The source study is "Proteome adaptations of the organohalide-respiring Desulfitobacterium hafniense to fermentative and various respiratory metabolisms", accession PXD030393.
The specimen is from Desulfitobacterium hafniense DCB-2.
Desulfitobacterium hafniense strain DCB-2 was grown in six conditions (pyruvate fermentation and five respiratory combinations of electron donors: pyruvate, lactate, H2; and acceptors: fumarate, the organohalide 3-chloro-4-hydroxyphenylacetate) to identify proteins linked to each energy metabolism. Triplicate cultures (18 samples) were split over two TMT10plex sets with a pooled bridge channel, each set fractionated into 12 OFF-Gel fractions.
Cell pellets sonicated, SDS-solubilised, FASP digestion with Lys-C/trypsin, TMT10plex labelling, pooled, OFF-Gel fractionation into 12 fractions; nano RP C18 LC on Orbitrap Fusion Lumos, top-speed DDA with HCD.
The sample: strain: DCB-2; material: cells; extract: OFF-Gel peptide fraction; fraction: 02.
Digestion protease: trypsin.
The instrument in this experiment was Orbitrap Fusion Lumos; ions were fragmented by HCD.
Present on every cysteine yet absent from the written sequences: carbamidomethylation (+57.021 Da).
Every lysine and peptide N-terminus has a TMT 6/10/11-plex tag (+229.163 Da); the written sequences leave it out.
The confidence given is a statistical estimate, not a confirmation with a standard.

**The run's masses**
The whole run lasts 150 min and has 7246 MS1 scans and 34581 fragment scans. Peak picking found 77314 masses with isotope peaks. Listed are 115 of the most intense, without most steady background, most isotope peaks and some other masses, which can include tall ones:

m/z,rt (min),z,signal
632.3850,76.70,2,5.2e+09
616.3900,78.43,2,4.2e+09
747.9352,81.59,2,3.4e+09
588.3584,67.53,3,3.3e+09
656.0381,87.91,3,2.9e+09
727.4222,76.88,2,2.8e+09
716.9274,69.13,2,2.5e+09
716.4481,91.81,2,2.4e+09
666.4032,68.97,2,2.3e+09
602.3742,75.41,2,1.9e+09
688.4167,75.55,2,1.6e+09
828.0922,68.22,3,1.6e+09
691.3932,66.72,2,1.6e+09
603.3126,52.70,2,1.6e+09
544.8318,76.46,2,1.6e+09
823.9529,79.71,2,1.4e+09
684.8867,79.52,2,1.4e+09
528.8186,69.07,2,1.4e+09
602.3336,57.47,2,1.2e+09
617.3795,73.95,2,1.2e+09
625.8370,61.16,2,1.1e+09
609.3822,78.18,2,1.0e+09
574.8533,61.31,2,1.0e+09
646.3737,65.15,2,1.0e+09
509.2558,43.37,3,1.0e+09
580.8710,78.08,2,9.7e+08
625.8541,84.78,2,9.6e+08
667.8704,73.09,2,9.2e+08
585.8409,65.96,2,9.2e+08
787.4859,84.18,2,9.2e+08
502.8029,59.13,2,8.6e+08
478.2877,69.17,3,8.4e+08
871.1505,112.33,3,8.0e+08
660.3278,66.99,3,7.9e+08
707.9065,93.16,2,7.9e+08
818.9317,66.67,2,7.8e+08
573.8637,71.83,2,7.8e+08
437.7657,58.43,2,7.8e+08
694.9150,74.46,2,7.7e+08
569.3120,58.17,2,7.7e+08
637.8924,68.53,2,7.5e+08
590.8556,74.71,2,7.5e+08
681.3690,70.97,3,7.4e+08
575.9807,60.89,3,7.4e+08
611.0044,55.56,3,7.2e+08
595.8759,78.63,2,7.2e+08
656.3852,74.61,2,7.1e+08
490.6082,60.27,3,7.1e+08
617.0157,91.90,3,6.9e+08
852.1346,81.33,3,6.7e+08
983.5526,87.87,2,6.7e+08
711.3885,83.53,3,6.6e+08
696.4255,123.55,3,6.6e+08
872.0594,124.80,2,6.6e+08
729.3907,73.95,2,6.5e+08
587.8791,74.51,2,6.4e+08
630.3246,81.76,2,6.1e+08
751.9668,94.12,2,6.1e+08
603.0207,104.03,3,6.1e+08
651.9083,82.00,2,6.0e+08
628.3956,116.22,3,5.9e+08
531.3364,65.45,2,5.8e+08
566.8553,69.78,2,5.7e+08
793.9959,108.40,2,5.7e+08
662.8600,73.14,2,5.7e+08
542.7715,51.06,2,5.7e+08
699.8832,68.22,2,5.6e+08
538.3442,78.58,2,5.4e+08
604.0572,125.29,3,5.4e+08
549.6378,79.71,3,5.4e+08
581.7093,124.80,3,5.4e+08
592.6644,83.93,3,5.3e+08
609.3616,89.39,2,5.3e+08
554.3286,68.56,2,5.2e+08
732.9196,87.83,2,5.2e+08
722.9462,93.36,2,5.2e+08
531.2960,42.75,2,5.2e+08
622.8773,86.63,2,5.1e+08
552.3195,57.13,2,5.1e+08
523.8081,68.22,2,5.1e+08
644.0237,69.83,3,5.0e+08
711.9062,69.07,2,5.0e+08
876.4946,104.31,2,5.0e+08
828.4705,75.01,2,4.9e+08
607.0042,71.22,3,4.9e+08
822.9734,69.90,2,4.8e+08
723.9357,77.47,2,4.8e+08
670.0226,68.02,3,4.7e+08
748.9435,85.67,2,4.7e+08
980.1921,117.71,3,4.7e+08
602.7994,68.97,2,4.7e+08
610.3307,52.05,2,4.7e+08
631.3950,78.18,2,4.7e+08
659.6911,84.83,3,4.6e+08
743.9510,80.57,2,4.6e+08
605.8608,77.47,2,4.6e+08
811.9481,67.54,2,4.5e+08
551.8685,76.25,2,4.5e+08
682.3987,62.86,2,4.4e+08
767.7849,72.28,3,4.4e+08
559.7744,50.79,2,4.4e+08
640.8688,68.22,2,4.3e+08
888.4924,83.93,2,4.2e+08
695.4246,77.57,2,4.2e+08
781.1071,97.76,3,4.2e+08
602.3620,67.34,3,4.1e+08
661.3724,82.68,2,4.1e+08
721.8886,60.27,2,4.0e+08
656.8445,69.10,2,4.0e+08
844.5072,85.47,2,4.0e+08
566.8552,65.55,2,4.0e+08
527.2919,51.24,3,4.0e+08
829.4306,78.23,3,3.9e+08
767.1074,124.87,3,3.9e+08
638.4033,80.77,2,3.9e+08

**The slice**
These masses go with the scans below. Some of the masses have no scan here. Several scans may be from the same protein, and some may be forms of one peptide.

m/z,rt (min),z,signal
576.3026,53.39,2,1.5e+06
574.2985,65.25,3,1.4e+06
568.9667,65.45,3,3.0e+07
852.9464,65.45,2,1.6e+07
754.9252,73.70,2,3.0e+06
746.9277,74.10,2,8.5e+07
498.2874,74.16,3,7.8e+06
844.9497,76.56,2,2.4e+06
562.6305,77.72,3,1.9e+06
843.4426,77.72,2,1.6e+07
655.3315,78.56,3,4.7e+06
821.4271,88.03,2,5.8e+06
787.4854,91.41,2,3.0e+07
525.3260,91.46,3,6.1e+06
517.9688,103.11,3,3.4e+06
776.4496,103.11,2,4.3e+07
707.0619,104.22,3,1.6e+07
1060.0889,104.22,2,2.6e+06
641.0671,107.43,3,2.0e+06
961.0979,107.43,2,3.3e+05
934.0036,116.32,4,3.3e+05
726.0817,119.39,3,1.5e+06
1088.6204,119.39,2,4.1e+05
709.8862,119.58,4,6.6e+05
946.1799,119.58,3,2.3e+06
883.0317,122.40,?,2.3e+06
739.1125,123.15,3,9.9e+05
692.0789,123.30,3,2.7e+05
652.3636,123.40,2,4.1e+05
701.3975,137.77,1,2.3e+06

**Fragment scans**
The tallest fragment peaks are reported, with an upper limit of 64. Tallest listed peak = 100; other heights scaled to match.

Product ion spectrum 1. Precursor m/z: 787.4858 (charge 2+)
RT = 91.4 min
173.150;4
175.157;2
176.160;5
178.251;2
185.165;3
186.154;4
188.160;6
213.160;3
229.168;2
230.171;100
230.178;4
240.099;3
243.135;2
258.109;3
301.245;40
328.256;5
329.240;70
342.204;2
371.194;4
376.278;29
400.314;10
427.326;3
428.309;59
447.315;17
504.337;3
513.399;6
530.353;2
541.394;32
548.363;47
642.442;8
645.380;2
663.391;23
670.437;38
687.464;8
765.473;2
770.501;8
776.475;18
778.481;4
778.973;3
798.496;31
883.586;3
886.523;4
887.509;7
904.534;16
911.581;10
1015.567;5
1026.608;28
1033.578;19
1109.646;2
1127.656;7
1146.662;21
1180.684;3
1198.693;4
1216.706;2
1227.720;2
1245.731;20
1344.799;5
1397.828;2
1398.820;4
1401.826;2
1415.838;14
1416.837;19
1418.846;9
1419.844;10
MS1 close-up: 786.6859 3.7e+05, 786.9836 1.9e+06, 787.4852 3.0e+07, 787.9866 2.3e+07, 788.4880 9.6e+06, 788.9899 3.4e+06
Peaks accounted for: y1 = 376.278 | y2 = 447.315 | y3 = 548.363 | y4 = 663.391 | y5 = 776.475 | y6 = 904.534 | y7 = 1033.578 | y8 = 1146.662 | y9 = 1245.731 | b1 = 329.240 | b2 = 428.309 | b3 = 541.394 | b4 = 670.437 | b5 = 798.496 | b6 = 911.581 | b7 = 1026.608 | b8 = 1127.656 | b9 = 1198.693 | y3-H2O = 530.353 | y4-H2O = 645.380 | y6-H2O = 886.523 | y6-NH3 = 887.509 | y7-H2O = 1015.567 | y9-H2O = 1227.720 | b8-H2O = 1109.646 | b9-H2O = 1180.684 | a1 = 301.245 | a2 = 400.314 | a3 = 513.399 | a4 = 642.442 | a5 = 770.501 | a6 = 883.586 | precursor-H2O++ = 778.481 | precursor-NH3++ = 778.973 | int. VL-CO = 185.165 | int. VL = 213.160 | int. EQ-H2O = 240.099 | int. LE = 243.135 | int. EQ = 258.109 | int. VLE = 342.204 | int. LEQ = 371.194 | tag ion = 230.171
Peptide candidates:
1. VVLEQLDTAK - firm, 99%

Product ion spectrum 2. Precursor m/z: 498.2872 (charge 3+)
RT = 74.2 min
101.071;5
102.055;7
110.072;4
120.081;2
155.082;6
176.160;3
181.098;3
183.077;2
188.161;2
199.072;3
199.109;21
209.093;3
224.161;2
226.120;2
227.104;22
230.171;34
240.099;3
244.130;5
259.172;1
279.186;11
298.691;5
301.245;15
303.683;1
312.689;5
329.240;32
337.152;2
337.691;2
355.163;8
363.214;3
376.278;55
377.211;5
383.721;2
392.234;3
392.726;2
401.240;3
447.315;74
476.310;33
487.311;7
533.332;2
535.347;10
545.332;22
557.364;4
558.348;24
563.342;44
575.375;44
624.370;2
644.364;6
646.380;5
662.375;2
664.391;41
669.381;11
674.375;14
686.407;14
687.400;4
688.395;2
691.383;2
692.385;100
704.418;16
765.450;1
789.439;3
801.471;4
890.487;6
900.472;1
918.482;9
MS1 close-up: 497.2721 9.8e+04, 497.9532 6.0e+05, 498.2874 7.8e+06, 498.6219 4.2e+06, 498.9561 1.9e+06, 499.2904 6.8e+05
Peaks accounted for: y1 = 376.278 | y2 = 447.315 | y2++ = 224.161 | y3 = 575.375 | y4 = 704.418 | y5 = 801.471 | y5++ = 401.240 | b1 = 329.240 | b2 = 476.310 | b3 = 563.342 | b4 = 692.385 | b5 = 789.439 | b6 = 918.482 | y3-H2O = 557.364 | y3-NH3 = 558.348 | y4-H2O = 686.407 | y5-H2O++ = 392.234 | y5-NH3++ = 392.726 | b3-H2O = 545.332 | b4-H2O = 674.375 | b6-H2O = 900.472 | a1 = 301.245 | a3 = 535.347 | a4 = 664.391 | a6 = 890.487 | int. EP-CO = 199.109 | int. EP-H2O = 209.093 | int. EP = 227.104 | int. PEQ-H2O = 337.152 | int. PEQ = 355.163 | imm Q = 101.071 | imm E = 102.055 | imm F = 120.081 | tag ion = 230.171
Peptide candidates:
1. VFSEPEQAK - firm, 99%

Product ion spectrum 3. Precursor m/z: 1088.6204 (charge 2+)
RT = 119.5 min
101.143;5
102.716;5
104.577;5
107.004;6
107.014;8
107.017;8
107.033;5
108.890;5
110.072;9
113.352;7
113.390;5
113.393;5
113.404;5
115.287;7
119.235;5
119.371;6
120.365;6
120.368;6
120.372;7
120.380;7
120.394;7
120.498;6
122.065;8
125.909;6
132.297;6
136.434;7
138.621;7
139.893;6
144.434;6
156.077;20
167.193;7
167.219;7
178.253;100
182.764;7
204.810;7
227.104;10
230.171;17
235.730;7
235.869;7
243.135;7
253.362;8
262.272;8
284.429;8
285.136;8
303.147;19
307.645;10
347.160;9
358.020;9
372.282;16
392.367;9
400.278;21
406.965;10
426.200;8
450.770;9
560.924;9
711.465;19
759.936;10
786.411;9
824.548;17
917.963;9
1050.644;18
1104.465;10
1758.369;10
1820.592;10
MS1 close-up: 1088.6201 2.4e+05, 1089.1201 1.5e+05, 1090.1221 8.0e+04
Peaks accounted for: y1 = 156.077 | y2 = 303.147 | b2 = 400.278 | b5 = 711.465 | b6 = 824.548 | b8 = 1050.644 | y2-H2O = 285.136 | a2 = 372.282 | int. PAQE = 426.200 | imm H = 110.072 | tag ion = 230.171
Peptide candidates:
1. GIPITLPEVPAQESVIFH - good, 90%

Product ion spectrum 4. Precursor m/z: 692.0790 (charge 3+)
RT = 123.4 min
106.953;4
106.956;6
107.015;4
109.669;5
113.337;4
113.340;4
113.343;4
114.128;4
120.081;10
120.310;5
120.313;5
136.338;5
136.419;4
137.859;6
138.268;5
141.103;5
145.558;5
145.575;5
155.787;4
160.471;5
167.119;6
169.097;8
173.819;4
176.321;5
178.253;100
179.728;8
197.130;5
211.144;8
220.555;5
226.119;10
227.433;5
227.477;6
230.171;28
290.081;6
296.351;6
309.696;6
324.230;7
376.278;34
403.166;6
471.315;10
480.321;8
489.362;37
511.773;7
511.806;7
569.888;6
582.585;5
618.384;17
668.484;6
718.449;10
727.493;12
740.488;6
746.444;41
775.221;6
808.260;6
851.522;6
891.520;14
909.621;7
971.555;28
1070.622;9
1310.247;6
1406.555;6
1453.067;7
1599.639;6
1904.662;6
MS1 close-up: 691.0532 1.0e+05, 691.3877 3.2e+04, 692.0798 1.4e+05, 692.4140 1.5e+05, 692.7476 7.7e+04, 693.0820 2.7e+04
Peaks accounted for: y1 = 376.278 | y2 = 489.362 | y5 = 891.520 | b3 = 471.315 | b4 = 618.384 | b5 = 746.444 | b8 = 971.555 | b9 = 1070.622 | a5 = 718.449 | int. PAG = 226.119 | int. ICE = 403.166 | imm F = 120.081 | tag ion = 230.171
Peptide candidates:
1. LAGFQPAGVICEILK - firm, 99%

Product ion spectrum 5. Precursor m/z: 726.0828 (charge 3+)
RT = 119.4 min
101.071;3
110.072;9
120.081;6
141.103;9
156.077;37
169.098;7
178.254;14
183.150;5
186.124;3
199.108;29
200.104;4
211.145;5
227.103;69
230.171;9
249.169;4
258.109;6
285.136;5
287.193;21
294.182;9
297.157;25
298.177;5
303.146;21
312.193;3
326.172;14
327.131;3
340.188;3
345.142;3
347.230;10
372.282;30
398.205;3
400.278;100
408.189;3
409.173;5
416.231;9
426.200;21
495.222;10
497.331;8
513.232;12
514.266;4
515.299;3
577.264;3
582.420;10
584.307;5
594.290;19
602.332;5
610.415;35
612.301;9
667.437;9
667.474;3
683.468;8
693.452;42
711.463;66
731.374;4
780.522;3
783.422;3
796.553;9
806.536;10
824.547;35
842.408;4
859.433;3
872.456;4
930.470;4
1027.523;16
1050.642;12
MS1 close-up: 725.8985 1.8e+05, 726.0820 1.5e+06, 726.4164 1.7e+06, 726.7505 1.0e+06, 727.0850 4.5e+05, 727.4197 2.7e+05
Same neutral mass as scan 3, in a different charge state and at about the same time. Shared peaks include scan 3's b2, b5, b6, b8, y1 and y2.
Peaks accounted for: y1 = 156.077 | y2 = 303.146 | y3 = 416.231 | y4 = 515.299 | y5 = 602.332 | y6 = 731.374 | y7 = 859.433 | y8 = 930.470 | y9 = 1027.523 | y9++ = 514.266 | b1 = 287.193 | b2 = 400.278 | b3 = 497.331 | b4 = 610.415 | b5 = 711.463 | b6 = 824.547 | b8 = 1050.642 | y2-H2O = 285.136 | y7-NH3 = 842.408 | b5-H2O = 693.452 | b6-H2O = 806.536 | a2 = 372.282 | a4 = 582.420 | a5 = 683.468 | a6 = 796.553 | int. PA-CO = 141.103 | int. PA = 169.098 | int. IP-CO = 183.150 | int. PE-CO = 199.108 | int. AQ = 200.104 | int. IP = 211.145 | int. PE = 227.103 | int. QE = 258.109 | int. PIT-H2O = 294.182 | int. PAQ = 297.157 | int. PIT = 312.193 | int. PEV = 326.172 | int. QES-H2O = 327.131 | int. LPE = 340.188 | int. QES = 345.142 | int. PAQE = 426.200 | int. PAQES = 513.232 | int. PAQESV = 612.301 | imm Q = 101.071 | imm H = 110.072 | imm F = 120.081 | tag ion = 230.171
Peptide candidates:
1. GIPITLPEVPAQESVIFH - firm, 99%

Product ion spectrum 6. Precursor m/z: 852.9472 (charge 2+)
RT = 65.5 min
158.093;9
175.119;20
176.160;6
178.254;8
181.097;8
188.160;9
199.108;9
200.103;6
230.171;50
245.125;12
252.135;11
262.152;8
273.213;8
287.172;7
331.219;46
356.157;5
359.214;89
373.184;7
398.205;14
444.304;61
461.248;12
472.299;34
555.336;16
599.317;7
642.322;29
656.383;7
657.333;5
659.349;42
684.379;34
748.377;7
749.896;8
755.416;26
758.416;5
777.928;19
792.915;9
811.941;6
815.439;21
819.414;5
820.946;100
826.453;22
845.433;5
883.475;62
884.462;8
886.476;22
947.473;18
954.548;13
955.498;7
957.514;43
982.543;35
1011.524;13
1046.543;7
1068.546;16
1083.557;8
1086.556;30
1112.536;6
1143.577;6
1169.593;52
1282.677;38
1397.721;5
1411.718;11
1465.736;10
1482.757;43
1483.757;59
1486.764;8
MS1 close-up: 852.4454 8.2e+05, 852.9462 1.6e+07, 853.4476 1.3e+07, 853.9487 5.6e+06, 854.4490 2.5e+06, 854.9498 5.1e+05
Peaks accounted for: y1 = 175.119 | y2 = 262.152 | y4 = 461.248 | y6 = 659.349 | y7 = 758.416 | y8 = 815.439 | y9 = 886.476 | y10 = 957.514 | y11 = 1086.556 | b1 = 359.214 | b2 = 472.299 | b4 = 748.377 | b5 = 819.414 | b7 = 947.473 | b8 = 1046.543 | y1-NH3 = 158.093 | y2-NH3 = 245.125 | y3-NH3 = 373.184 | y6-NH3 = 642.322 | y11-H2O = 1068.546 | y12-CH4SO = 1169.593 | y13-CH4SO = 1282.677 | b3-CH4SO = 555.336 | b4-CH4SO = 684.379 | b5-CH4SO = 755.416 | b6-CH4SO = 826.453 | b7-CH4SO = 883.475 | b8-CH4SO = 982.543 | a1 = 331.219 | a2 = 444.304 | precursor-CH4SO++ = 820.946 | int. PT-H2O = 181.097 | int. PT = 199.108 | int. AQ = 200.103 | int. PTAQ = 398.205 | tag ion = 230.171
Peptide candidates:
1. EIM[Oxidation]EAAGVPTAQSR - firm, 99%

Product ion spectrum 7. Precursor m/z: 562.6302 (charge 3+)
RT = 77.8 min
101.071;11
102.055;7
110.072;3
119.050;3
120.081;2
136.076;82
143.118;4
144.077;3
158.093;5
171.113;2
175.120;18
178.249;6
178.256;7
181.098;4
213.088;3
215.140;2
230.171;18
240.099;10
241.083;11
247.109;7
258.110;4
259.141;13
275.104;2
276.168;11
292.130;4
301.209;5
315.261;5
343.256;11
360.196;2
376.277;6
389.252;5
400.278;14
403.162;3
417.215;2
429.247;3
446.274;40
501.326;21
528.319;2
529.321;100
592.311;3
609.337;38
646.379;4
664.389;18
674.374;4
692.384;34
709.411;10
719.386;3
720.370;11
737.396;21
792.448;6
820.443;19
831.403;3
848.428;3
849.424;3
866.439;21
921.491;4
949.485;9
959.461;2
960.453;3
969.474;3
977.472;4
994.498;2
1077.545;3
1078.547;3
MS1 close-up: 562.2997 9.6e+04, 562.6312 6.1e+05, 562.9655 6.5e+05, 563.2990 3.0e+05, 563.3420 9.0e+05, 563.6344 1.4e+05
Peaks accounted for: y1 = 175.120 | y2 = 276.168 | y3 = 389.252 | y4 = 446.274 | y5 = 609.337 | y6 = 737.396 | y7 = 866.439 | y8 = 994.498 | b1 = 343.256 | b2 = 400.278 | b3 = 529.321 | b4 = 692.384 | b5 = 820.443 | b6 = 949.485 | b7 = 1077.545 | y1-NH3 = 158.093 | y2-NH3 = 259.141 | y4-NH3 = 429.247 | y5-NH3 = 592.311 | y6-H2O = 719.386 | y6-NH3 = 720.370 | y6-H2O++ = 360.196 | y7-H2O = 848.428 | y8-NH3 = 977.472 | b4-H2O = 674.374 | a1 = 315.261 | a3 = 501.326 | a4 = 664.389 | a5 = 792.448 | a6 = 921.491 | int. GI-CO = 143.118 | int. GI = 171.113 | int. IT = 215.140 | int. QE-H2O = 240.099 | int. QE = 258.110 | int. YQ = 292.130 | imm Q = 101.071 | imm E = 102.055 | imm Y = 136.076 | tag ion = 230.171 | y7-H2O isotope = 849.424 | b7 isotope = 1078.547
Peptide candidates:
1. LGEYQEQYGITR - firm, 99%

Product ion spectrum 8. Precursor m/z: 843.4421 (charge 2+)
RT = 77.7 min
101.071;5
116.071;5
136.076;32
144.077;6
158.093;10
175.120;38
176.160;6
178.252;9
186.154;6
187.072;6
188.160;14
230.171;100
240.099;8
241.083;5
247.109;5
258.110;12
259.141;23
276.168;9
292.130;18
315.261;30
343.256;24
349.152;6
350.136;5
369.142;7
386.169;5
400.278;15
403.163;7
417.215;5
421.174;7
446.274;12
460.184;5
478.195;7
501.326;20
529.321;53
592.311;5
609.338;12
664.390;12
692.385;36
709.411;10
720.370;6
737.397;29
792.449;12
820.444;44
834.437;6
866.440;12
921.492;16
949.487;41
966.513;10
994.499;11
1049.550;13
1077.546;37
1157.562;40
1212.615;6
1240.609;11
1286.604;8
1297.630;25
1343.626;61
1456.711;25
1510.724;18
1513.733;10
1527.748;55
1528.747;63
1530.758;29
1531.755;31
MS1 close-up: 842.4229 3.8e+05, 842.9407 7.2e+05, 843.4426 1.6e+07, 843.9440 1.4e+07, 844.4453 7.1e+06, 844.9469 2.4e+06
Same neutral mass as scan 7, in a different charge state and at about the same time. Recurring here: scan 7's b7, y1, y2, y4, y5, y6, y7 and y8.
Peaks accounted for: y1 = 175.120 | y2 = 276.168 | y4 = 446.274 | y5 = 609.338 | y6 = 737.397 | y7 = 866.440 | y8 = 994.499 | y9 = 1157.562 | y10 = 1286.604 | y11 = 1343.626 | b1 = 343.256 | b2 = 400.278 | b3 = 529.321 | b4 = 692.385 | b5 = 820.444 | b6 = 949.487 | b7 = 1077.546 | b8 = 1240.609 | b9 = 1297.630 | y1-NH3 = 158.093 | y2-NH3 = 259.141 | y5-NH3 = 592.311 | y6-NH3 = 720.370 | a1 = 315.261 | a3 = 501.326 | a4 = 664.390 | a5 = 792.449 | a6 = 921.492 | a7 = 1049.550 | a8 = 1212.615 | precursor-H2O++ = 834.437 | int. GE = 187.072 | int. QE-H2O = 240.099 | int. QE = 258.110 | int. YQ = 292.130 | int. QYG = 349.152 | int. GEY = 350.136 | int. QEQ = 386.169 | int. EYQ-H2O = 403.163 | int. EYQ = 421.174 | int. GEYQ = 478.195 | imm Q = 101.071 | imm Y = 136.076 | tag ion = 230.171
Peptide candidates:
1. LGEYQEQYGITR - firm, 99%

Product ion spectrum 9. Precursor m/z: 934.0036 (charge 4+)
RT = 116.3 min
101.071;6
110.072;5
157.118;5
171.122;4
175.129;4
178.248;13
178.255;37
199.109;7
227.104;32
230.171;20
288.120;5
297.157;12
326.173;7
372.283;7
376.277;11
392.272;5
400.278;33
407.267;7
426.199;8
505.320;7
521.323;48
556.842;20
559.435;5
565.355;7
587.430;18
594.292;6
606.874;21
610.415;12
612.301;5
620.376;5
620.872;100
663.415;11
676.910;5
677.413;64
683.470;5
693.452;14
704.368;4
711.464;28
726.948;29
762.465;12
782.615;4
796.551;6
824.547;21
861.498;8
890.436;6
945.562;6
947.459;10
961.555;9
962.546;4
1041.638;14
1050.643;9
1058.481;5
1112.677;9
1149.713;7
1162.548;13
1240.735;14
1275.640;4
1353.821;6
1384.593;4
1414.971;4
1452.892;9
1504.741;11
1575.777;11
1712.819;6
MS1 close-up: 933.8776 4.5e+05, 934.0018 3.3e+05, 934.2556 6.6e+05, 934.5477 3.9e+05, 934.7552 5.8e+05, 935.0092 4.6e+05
Against scan 5, the neutral mass is about 1556.76 Da heavier. Recurring here: scan 5's b2, b4, b5, b6 and b8.
Peaks accounted for: y7 = 704.368 | y9 = 890.436 | y10 = 947.459 | y12 = 1162.548 | y13 = 1275.640 | y16 = 1504.741 | y17 = 1575.777 | b2 = 400.278 | b4 = 610.415 | b5 = 711.464 | b6 = 824.547 | b8 = 1050.643 | b9 = 1149.713 | y11-NH3 = 1058.481 | b5-H2O = 693.452 | a2 = 372.283 | a5 = 683.470 | a6 = 796.551 | int. PAQ = 297.157 | int. PEV = 326.173 | int. PAQE = 426.199 | int. PAQESV = 612.301 | imm Q = 101.071 | imm H = 110.072 | tag ion = 230.171
Peptide candidates:
1. GIPITLPEVPAQESVIFHAGTALSQGGELQSSGGR - good, 90%

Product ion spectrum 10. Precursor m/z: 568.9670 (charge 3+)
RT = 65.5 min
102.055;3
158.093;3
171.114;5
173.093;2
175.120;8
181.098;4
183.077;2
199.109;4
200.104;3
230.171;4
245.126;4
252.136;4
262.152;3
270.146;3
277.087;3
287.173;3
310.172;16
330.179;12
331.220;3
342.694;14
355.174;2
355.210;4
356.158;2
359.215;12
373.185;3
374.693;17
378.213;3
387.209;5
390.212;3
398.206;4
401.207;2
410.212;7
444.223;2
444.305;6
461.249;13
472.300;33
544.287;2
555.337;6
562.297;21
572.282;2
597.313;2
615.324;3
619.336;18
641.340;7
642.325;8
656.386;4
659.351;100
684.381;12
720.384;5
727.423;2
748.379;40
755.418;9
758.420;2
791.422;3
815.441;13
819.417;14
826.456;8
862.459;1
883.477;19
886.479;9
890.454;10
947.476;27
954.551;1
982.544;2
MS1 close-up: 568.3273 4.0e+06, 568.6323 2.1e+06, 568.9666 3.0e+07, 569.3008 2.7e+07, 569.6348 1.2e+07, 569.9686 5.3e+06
Same neutral mass as scan 6, at another charge and at about the same time. The peaks in common include scan 6's b7, y1, y2, y4, y6, y7, y8 and y9.
Peaks accounted for: y1 = 175.120 | y2 = 262.152 | y3 = 390.212 | y4 = 461.249 | y5 = 562.297 | y6 = 659.351 | y6++ = 330.179 | y7 = 758.420 | y8 = 815.441 | y9 = 886.479 | b1 = 359.215 | b2 = 472.300 | b3 = 619.336 | b4 = 748.379 | b5 = 819.417 | b6 = 890.454 | b7 = 947.476 | y1-NH3 = 158.093 | y2-NH3 = 245.126 | y3-NH3 = 373.185 | y4-NH3 = 444.223 | y5-H2O = 544.287 | y6-H2O = 641.340 | y6-NH3 = 642.325 | b3-CH4SO = 555.337 | b4-CH4SO = 684.381 | b5-CH4SO = 755.418 | b6-CH4SO = 826.456 | b7-CH4SO = 883.477 | b8-CH4SO = 982.544 | a1 = 331.220 | a2 = 444.305 | a4 = 720.384 | a5 = 791.422 | a6 = 862.459 | int. PT-CO = 171.114 | int. TA = 173.093 | int. PT-H2O = 181.098 | int. PT = 199.109 | int. AQ = 200.104 | int. PTA-H2O = 252.136 | int. PTA = 270.146 | int. M[Oxidation]E = 277.087 | int. PTAQ = 398.206 | imm E = 102.055 | tag ion = 230.171
Peptide candidates:
1. EIM[Oxidation]EAAGVPTAQSR - firm, 99%

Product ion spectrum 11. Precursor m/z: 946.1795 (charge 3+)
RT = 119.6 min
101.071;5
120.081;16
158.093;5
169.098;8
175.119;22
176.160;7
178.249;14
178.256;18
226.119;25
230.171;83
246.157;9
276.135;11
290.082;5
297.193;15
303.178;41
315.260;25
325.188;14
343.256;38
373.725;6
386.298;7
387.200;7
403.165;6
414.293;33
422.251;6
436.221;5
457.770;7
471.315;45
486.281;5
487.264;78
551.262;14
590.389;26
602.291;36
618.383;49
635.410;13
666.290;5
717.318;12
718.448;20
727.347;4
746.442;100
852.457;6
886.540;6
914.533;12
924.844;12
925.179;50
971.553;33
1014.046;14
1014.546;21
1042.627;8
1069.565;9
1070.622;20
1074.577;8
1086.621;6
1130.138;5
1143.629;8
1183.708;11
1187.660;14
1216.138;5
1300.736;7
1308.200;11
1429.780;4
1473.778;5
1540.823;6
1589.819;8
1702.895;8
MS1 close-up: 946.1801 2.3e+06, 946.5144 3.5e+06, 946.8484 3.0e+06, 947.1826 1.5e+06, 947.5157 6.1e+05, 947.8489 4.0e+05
Compared with scan 4, this peptide measures about 762.30 Da heavier. Shared peaks include that scan's b3, b4, b5, b8 and b9.
Peaks accounted for: y1 = 175.119 | y2 = 246.157 | y5 = 551.262 | y5++ = 276.135 | y6 = 666.290 | b1 = 343.256 | b2 = 414.293 | b3 = 471.315 | b4 = 618.383 | b5 = 746.442 | b7 = 914.533 | b8 = 971.553 | b9 = 1070.622 | b10 = 1183.708 | b17++ = 1143.629 | y1-NH3 = 158.093 | y5-CH4SO = 487.264 | y6-CH4SO = 602.291 | y7-CH4SO = 717.318 | y8-CH4SO = 1074.577 | y9-CH4SO = 1187.660 | y11-CH4SO = 1429.780 | y12-CH4SO = 1589.819 | y13-CH4SO = 1702.895 | a1 = 315.260 | a2 = 386.298 | a4 = 590.389 | a5 = 718.448 | a7 = 886.540 | a9 = 1042.627 | precursor-CH4SO+++ = 924.844 | int. PA = 169.098 | int. QP = 226.119 | int. CE = 290.082 | int. PAGV = 325.188 | int. ICE = 403.165 | imm Q = 101.071 | imm F = 120.081 | tag ion = 230.171
Peptide candidates:
1. LAGFQPAGVICEILKDDGTM[Oxidation]AR - firm, 99%

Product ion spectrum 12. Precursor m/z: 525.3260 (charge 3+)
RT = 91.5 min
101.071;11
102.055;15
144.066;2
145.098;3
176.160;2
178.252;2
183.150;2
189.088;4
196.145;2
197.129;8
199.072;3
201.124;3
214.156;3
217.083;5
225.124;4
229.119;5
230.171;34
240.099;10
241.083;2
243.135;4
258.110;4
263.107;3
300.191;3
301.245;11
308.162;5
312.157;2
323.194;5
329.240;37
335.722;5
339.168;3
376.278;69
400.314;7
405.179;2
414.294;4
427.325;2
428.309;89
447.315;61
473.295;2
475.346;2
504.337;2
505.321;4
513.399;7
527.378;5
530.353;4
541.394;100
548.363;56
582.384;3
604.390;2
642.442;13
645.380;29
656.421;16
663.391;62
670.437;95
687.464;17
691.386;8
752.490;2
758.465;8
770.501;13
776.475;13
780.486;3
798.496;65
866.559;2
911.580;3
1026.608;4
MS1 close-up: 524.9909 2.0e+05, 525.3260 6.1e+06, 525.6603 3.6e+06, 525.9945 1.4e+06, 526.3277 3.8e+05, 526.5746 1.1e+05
Same neutral mass as scan 1, in a different charge state and at about the same time. Recurring here: scan 1's b5, b6, b7, y1, y2, y3, y4 and y5.
Peaks accounted for: y1 = 376.278 | y2 = 447.315 | y3 = 548.363 | y4 = 663.391 | y5 = 776.475 | b1 = 329.240 | b2 = 428.309 | b3 = 541.394 | b4 = 670.437 | b5 = 798.496 | b6 = 911.580 | b7 = 1026.608 | y3-H2O = 530.353 | y4-H2O = 645.380 | y4-H2O++ = 323.194 | y5-H2O = 758.465 | b5-H2O = 780.486 | a1 = 301.245 | a2 = 400.314 | a3 = 513.399 | a4 = 642.442 | a5 = 770.501 | int. DT-CO = 189.088 | int. DT-H2O = 199.072 | int. LD-CO = 201.124 | int. DT = 217.083 | int. LE-H2O = 225.124 | int. LD = 229.119 | int. EQ-H2O = 240.099 | int. LE = 243.135 | int. EQ = 258.110 | imm Q = 101.071 | imm E = 102.055 | tag ion = 230.171
Peptide candidates:
1. VVLEQLDTAK - firm, 99%

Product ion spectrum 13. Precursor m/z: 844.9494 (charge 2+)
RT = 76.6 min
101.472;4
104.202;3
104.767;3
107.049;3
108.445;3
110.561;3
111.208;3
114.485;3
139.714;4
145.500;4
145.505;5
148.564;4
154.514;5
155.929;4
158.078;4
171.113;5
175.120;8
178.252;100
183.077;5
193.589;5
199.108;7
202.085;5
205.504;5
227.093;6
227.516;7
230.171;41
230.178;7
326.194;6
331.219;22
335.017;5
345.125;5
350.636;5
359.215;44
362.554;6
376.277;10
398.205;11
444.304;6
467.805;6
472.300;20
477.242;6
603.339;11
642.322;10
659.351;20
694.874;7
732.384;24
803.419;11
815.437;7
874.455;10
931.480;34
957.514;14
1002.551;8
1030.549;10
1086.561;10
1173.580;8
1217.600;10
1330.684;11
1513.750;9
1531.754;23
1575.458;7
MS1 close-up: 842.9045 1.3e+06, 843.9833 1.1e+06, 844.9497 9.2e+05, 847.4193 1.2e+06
Relative to scan 10, this peptide measures about 15.99 Da lighter. Shared peaks include scan 10's b1, b2, y1, y6 and y8. Shifted by that mass: scan 10's b3 to 603.339, b4 to 732.384, b5 to 803.419, b6 to 874.455, b7 to 931.480.
Peaks accounted for: y1 = 175.120 | y6 = 659.351 | y8 = 815.437 | y10 = 957.514 | y11 = 1086.561 | y12 = 1217.600 | y13 = 1330.684 | b1 = 359.215 | b2 = 472.300 | b3 = 603.339 | b4 = 732.384 | b5 = 803.419 | b6 = 874.455 | b7 = 931.480 | b8 = 1030.549 | y6-NH3 = 642.322 | a1 = 331.219 | a2 = 444.304 | a8 = 1002.551 | int. PT-CO = 171.113 | int. PT = 199.108 | int. PTAQ = 398.205 | tag ion = 230.171
Peptide candidates:
1. EIMEAAGVPTAQSR - firm, 99%

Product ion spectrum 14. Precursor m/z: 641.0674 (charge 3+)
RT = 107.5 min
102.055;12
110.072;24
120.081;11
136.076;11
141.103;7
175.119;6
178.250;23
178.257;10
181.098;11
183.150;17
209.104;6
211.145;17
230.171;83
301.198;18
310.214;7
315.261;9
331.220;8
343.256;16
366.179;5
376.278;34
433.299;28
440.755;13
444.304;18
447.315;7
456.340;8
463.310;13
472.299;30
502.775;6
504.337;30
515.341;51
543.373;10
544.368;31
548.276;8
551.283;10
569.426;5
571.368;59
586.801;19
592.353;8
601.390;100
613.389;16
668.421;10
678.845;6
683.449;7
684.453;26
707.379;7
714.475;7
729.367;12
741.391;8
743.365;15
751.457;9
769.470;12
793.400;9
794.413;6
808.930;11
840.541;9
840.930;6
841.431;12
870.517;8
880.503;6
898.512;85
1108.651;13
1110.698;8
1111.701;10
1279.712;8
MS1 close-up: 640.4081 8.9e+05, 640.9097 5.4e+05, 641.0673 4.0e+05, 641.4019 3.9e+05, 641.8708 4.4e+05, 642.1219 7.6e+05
Peaks accounted for: y1 = 376.278 | y2 = 433.299 | y3 = 504.337 | y4 = 601.390 | y4++ = 301.198 | y5 = 714.475 | b1 = 343.256 | b2 = 472.299 | b3 = 571.368 | b4 = 668.421 | b5 = 769.470 | b6 = 898.512 | b8 = 1108.651 | b5-H2O = 751.457 | b6-H2O = 880.503 | a1 = 315.261 | a2 = 444.304 | a3 = 543.373 | a6 = 870.517 | int. PL-CO = 183.150 | int. PL = 211.145 | int. PLV = 310.214 | imm E = 102.055 | tag ion = 230.171
Peptide candidates:
1. LEVPTEPLVIPAGK - firm, 99%

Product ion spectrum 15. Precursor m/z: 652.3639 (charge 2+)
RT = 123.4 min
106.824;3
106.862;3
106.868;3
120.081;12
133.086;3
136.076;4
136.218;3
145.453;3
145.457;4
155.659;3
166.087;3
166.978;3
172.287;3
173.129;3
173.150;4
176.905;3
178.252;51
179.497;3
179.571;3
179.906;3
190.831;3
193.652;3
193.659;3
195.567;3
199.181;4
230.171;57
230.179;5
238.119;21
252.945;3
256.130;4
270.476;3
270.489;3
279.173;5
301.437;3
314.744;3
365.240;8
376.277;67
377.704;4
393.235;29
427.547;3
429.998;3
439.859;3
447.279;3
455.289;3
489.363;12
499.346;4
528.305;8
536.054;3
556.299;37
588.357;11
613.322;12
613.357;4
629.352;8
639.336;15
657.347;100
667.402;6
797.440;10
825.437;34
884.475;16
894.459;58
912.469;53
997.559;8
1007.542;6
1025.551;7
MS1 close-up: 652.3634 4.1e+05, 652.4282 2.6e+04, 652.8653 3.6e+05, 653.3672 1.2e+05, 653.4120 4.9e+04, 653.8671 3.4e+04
Peaks accounted for: none
Peptide candidates: no reliable match

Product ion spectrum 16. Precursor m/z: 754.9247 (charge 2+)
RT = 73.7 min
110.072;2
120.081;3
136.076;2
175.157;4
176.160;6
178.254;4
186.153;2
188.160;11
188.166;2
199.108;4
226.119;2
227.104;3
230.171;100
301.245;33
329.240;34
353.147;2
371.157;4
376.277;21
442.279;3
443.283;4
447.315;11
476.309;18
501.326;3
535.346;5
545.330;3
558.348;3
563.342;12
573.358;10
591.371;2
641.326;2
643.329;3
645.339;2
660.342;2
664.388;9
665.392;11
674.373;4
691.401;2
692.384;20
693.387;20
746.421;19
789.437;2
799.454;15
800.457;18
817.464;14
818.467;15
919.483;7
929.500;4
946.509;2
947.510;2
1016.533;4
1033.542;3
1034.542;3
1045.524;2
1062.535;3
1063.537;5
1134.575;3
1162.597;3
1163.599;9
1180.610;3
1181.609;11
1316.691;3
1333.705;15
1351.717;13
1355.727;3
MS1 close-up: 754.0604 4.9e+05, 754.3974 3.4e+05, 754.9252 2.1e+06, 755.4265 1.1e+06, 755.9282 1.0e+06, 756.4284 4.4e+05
Peaks accounted for: none
Peptide candidates: not identified

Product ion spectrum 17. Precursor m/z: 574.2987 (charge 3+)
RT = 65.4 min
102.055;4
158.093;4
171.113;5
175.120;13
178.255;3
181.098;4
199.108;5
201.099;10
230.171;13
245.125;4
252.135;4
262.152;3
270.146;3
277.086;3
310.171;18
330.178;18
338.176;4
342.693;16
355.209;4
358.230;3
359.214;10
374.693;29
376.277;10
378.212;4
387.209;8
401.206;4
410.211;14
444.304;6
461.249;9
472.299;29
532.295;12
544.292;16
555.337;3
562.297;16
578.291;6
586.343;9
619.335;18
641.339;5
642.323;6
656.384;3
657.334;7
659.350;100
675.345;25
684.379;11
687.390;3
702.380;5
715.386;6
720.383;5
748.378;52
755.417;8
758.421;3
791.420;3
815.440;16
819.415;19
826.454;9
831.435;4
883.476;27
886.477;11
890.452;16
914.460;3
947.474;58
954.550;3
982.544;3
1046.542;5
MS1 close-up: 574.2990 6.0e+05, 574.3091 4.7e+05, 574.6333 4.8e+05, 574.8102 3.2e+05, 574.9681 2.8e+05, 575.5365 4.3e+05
Compared with scan 6, the neutral mass is about 15.99 Da heavier. Shared peaks include scan 6's b2, b4, b5, b7, b8, y1, y2 and y4. Shifted by that mass: that scan's y6 to 675.345, y8 to 831.435.
Peaks accounted for: y1 = 175.120 | y2 = 262.152 | y4 = 461.249 | y5 = 562.297 | y6 = 675.345 | y6++ = 338.176 | y8 = 831.435 | b1 = 359.214 | b2 = 472.299 | b3 = 619.335 | b4 = 748.378 | b5 = 819.415 | b6 = 890.452 | b7 = 947.474 | b8 = 1046.542 | y1-NH3 = 158.093 | y2-NH3 = 245.125 | y6-H2O = 657.334 | b3-CH4SO = 555.337 | b4-CH4SO = 684.379 | b5-CH4SO = 755.417 | b6-CH4SO = 826.454 | b7-CH4SO = 883.476 | b8-CH4SO = 982.544 | a2 = 444.304 | a4 = 720.383 | a5 = 791.420 | int. GVP[Oxidation] = 270.146 | int. M[Oxidation]E = 277.086 | imm E = 102.055 | tag ion = 230.171
Peptide candidates:
1. EIM[Oxidation]EAAGVP[Oxidation]TAQSR - tentative, 50%

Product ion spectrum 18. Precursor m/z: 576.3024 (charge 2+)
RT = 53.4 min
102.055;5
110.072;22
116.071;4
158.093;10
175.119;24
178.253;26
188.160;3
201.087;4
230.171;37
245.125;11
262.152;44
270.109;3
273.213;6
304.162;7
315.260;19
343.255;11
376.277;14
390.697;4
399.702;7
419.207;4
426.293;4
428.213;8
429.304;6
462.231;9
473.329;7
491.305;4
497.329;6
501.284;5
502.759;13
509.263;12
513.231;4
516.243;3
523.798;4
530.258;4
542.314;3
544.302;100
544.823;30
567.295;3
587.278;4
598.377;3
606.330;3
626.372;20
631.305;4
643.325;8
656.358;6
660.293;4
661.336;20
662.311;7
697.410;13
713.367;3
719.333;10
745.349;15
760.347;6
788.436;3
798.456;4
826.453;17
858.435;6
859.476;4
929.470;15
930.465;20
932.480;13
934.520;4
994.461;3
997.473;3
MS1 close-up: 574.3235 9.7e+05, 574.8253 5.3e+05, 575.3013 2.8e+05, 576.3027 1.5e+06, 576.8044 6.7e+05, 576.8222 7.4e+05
Peaks accounted for: y1 = 175.119 | y2 = 262.152 | y4 = 462.231 | y6 = 662.311 | b1 = 343.255 | y1-NH3 = 158.093 | y2-NH3 = 245.125 | y7-CH4SO = 745.349 | b2-CH4SO = 426.293 | b3-CH4SO = 497.329 | b4-CH4SO = 626.372 | b5-CH4SO = 697.410 | b6-CH4SO = 826.453 | a1 = 315.260 | precursor-CH4SO++ = 544.302 | precursor-H2O++ = 567.295 | imm E = 102.055 | tag ion = 230.171
Peptide candidates:
1. LM[Oxidation]AEAESR - firm, 99%

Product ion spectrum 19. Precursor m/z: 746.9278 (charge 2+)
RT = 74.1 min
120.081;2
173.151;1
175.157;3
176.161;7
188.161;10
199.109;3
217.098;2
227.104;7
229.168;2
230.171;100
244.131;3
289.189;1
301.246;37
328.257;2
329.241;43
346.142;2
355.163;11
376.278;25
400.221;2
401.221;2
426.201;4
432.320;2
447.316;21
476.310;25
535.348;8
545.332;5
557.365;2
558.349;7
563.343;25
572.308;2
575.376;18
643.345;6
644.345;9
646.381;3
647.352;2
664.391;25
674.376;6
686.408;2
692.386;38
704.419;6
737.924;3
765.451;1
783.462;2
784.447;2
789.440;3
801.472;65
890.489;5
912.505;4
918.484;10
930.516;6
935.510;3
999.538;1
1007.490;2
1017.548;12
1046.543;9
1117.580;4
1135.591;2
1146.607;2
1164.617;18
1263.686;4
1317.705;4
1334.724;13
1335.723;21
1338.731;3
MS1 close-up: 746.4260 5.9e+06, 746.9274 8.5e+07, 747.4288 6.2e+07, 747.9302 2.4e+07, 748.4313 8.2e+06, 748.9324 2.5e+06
The same neutral mass as scan 2, in a different charge state and at about the same time. The peaks in common include that scan's b4, b5, b6, y1, y2, y3, y4 and y5.
Peaks accounted for: y1 = 376.278 | y2 = 447.316 | y3 = 575.376 | y4 = 704.419 | y5 = 801.472 | y6 = 930.516 | y7 = 1017.548 | y8 = 1164.617 | b1 = 329.241 | b2 = 476.310 | b3 = 563.343 | b4 = 692.386 | b5 = 789.440 | b6 = 918.484 | b7 = 1046.543 | b8 = 1117.580 | y3-H2O = 557.365 | y3-NH3 = 558.349 | y4-H2O = 686.408 | y5-H2O = 783.462 | y5-NH3 = 784.447 | y6-H2O = 912.505 | y7-H2O = 999.538 | y8-H2O = 1146.607 | b3-H2O = 545.332 | b4-H2O = 674.376 | a1 = 301.246 | a3 = 535.348 | a4 = 664.391 | a6 = 890.489 | precursor-H2O++ = 737.924 | int. EP-CO = 199.109 | int. EP = 227.104 | int. PEQ = 355.163 | int. PEQA = 426.201 | imm F = 120.081 | tag ion = 230.171
Peptide candidates:
1. VFSEPEQAK - firm, 99%

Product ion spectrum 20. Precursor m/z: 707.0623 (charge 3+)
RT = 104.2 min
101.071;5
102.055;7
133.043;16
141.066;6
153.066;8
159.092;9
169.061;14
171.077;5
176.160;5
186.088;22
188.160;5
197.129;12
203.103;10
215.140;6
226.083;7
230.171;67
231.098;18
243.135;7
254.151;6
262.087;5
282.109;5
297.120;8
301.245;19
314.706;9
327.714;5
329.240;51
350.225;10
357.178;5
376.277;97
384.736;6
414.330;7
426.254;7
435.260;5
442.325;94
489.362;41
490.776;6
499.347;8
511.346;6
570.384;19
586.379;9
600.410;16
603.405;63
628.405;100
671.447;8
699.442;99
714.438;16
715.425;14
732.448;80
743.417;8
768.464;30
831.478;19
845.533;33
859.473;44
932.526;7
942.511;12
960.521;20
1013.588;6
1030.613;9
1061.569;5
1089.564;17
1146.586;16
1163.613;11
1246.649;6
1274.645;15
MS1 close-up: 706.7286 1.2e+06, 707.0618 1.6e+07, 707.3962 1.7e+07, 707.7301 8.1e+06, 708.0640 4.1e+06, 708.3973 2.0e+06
Peaks accounted for: y1 = 376.277 | y2 = 489.362 | y3 = 603.405 | y4 = 732.448 | y5 = 845.533 | y7 = 1030.613 | b1 = 329.240 | b2 = 442.325 | b3 = 628.405 | b4 = 699.442 | b5 = 859.473 | b6 = 960.521 | b7 = 1089.564 | b8 = 1146.586 | b9 = 1274.645 | y3-NH3 = 586.379 | y4-H2O = 714.438 | y4-NH3 = 715.425 | y7-NH3 = 1013.588 | b6-H2O = 942.511 | a1 = 301.245 | a2 = 414.330 | a3 = 600.410 | a4 = 671.447 | a5 = 831.478 | a6 = 932.526 | a7 = 1061.569 | a9 = 1246.649 | int. GQ = 186.088 | int. TE-CO = 203.103 | int. IE-CO = 215.140 | int. TE = 231.098 | int. IE = 243.135 | int. CT = 262.087 | int. IEN = 357.178 | imm Q = 101.071 | imm E = 102.055 | imm C(cam) = 133.043 | imm W = 159.092 | tag ion = 230.171
Peptide candidates:
1. VLWACTEGQIENLK - firm, 99%

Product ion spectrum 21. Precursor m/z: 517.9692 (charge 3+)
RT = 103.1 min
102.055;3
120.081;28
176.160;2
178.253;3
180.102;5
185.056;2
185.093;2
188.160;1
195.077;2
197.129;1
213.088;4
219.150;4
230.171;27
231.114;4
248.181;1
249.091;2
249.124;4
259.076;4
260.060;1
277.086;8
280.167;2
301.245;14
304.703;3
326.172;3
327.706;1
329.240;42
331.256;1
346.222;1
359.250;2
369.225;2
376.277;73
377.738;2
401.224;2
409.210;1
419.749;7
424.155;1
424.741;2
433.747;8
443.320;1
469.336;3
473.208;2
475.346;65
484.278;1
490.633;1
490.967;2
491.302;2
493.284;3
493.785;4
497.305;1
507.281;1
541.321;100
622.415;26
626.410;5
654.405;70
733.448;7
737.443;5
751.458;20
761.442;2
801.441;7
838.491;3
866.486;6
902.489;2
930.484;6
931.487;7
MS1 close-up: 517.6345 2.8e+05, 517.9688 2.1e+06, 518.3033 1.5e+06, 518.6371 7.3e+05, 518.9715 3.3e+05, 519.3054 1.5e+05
Peaks accounted for: y1 = 376.277 | y2 = 475.346 | y3 = 622.415 | y4 = 751.458 | b1 = 329.240 | b3 = 541.321 | b4 = 654.405 | b5 = 801.441 | b6 = 930.484 | y1-NH3 = 359.250 | y4-H2O = 733.448 | b5-CH4SO = 737.443 | b6-CH4SO = 866.486 | a1 = 301.245 | a4 = 626.410 | a6 = 902.489 | int. PD-CO = 185.093 | int. PD = 213.088 | int. M[Oxidation]E-CO = 249.091 | int. M[Oxidation]E-H2O = 259.076 | int. M[Oxidation]E = 277.086 | int. PDL = 326.172 | int. M[Oxidation]EF = 424.155 | int. PDLM[Oxidation] = 473.208 | imm E = 102.055 | imm F = 120.081 | tag ion = 230.171 | b6 isotope = 931.487
Peptide candidates:
1. VPDLM[Oxidation]EFVK - firm, 99%

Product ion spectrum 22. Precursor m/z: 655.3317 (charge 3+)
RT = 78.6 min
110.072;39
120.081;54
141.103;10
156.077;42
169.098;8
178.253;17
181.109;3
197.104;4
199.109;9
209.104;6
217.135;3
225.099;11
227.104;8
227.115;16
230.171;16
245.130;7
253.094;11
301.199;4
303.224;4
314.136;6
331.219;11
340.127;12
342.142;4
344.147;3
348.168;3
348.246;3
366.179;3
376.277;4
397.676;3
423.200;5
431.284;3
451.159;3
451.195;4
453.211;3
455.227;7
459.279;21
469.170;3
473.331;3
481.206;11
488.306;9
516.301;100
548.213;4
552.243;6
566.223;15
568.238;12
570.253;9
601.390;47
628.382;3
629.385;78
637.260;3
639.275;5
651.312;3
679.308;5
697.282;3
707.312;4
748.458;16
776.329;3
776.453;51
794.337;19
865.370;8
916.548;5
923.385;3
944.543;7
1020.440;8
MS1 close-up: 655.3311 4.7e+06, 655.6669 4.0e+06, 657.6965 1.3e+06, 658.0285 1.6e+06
Peaks accounted for: y1 = 156.077 | y2 = 227.115 | y3 = 342.142 | y4 = 455.227 | y5 = 570.253 | y6 = 707.312 | y7++ = 397.676 | y8 = 923.385 | y9 = 1020.440 | b1 = 331.219 | b2 = 459.279 | b3 = 516.301 | b4 = 629.385 | b5 = 776.453 | b7 = 944.543 | y2-H2O = 209.104 | y5-H2O = 552.243 | y7-H2O = 776.329 | a1 = 303.224 | a2 = 431.284 | a3 = 488.306 | a4 = 601.390 | a5 = 748.458 | a7 = 916.548 | int. PA-CO = 141.103 | int. PA = 169.098 | int. SH-CO = 197.104 | int. PE-CO = 199.109 | int. FP-CO = 217.135 | int. SH = 225.099 | int. PE = 227.104 | int. FP = 245.130 | int. HD = 253.094 | int. PES = 314.136 | int. SHD = 340.127 | int. DLD = 344.147 | int. HDL = 366.179 | int. PESH = 451.195 | int. SHDL = 453.211 | int. ESHD = 469.170 | int. HDLD = 481.206 | int. PESHD = 566.223 | int. PESHDL = 679.308 | imm H = 110.072 | imm F = 120.081 | tag ion = 230.171
Peptide candidates:
1. TQGIFPAPESHDLDAH - firm, 99%

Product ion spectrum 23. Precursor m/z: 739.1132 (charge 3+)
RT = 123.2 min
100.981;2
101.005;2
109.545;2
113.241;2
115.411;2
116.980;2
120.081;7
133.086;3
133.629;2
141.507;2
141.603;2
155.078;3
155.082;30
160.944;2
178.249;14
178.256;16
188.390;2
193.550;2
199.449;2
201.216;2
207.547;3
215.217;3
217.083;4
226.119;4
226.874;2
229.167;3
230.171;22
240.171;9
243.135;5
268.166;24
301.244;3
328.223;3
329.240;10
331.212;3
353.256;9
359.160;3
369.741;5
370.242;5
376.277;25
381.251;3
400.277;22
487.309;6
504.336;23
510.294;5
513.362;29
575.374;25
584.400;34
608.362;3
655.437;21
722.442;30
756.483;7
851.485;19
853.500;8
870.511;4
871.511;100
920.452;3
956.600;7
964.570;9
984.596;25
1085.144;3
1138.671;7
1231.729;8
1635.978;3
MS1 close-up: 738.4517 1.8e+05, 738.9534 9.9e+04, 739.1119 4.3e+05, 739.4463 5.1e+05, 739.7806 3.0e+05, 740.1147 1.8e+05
Peaks accounted for: y1 = 376.277 | y2 = 504.336 | y3 = 575.374 | y4 = 722.442 | y5 = 851.485 | y6 = 964.570 | y9 = 1231.729 | b1 = 329.240 | b2 = 400.277 | b3 = 513.362 | b4 = 584.400 | b5 = 655.437 | b6 = 756.483 | b7 = 871.511 | b8 = 984.596 | b10 = 1138.671 | y2-NH3 = 487.309 | b7-H2O = 853.500 | a1 = 301.244 | a8 = 956.600 | int. PG = 155.082 | int. TD = 217.083 | int. LE = 243.135 | int. IPG = 268.166 | int. AATD = 359.160 | int. IPGL = 381.251 | int. PGLLE = 510.294 | imm F = 120.081 | tag ion = 230.171
Peptide candidates:
1. VAIAATDIPGLLEFAQK - firm, 99%

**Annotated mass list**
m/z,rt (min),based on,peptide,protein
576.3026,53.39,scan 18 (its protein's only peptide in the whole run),LM[Oxidation]AEAESR,Secreted protein (B8FQ22) (rests on one peptide)
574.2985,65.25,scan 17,EIM[Oxidation]EAAGVP[Oxidation]TAQSR (uncertain),"purD, if the peptide is right"
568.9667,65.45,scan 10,EIM[Oxidation]EAAGVPTAQSR,purD
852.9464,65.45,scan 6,EIM[Oxidation]EAAGVPTAQSR,purD
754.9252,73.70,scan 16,unlabelled,-
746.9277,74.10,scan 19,VFSEPEQAK,purD
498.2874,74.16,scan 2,VFSEPEQAK,purD
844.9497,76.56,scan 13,EIMEAAGVPTAQSR,purD
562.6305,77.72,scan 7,LGEYQEQYGITR,DUF881 domain-containing protein (B8FZD2)
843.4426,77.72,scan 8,LGEYQEQYGITR,DUF881 domain-containing protein (B8FZD2)
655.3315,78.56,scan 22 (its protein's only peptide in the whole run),TQGIFPAPESHDLDAH,Histone deacetylase superfamily (B8FWE7) (rests on one peptide)
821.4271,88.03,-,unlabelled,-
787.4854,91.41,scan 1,VVLEQLDTAK,DUF881 domain-containing protein (B8FZD2)
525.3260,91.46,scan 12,VVLEQLDTAK,DUF881 domain-containing protein (B8FZD2)
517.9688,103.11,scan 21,VPDLM[Oxidation]EFVK,ribBA
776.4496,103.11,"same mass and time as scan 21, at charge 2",VPDLM[Oxidation]EFVK,ribBA
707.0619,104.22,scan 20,VLWACTEGQIENLK,purD
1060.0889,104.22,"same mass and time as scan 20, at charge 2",VLWACTEGQIENLK,purD
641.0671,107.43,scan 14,LEVPTEPLVIPAGK,DUF881 domain-containing protein (B8FZD2)
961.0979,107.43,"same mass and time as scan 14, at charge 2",LEVPTEPLVIPAGK,DUF881 domain-containing protein (B8FZD2)
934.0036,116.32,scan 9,GIPITLPEVPAQESVIFHAGTALSQGGELQSSGGR,purD
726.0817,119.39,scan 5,GIPITLPEVPAQESVIFH,purD
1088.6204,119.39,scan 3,GIPITLPEVPAQESVIFH,purD
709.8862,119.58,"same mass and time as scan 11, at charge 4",LAGFQPAGVICEILKDDGTM[Oxidation]AR,ribBA
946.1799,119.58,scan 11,LAGFQPAGVICEILKDDGTM[Oxidation]AR,ribBA
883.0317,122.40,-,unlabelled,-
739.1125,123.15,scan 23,VAIAATDIPGLLEFAQK,purD
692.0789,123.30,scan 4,LAGFQPAGVICEILK,ribBA
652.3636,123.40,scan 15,unlabelled,-
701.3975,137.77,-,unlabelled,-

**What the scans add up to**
- Scans 1, 7, 8, 12 and 14: 3 peptides of DUF881 domain-containing protein (Dhaf_0147, B8FZD2). These scans cover residues 78-87, 196-207 and 209-222 of its 236 residues.
- Scans 2, 3, 5, 6, 9, 10, 13, 19, 20 and 23: 6 peptides of Phosphoribosylamine--glycine ligase (purD, B8FP07). These scans cover residues 44-60, 108-130, 306-319 and 344-378 of its 419 residues. Scan 17 may belong here too.
- Scans 4, 11 and 21: 3 peptides of Riboflavin biosynthesis protein RibBA (ribBA, B8FXB5). These scans cover residues 154-184 of its 402 residues.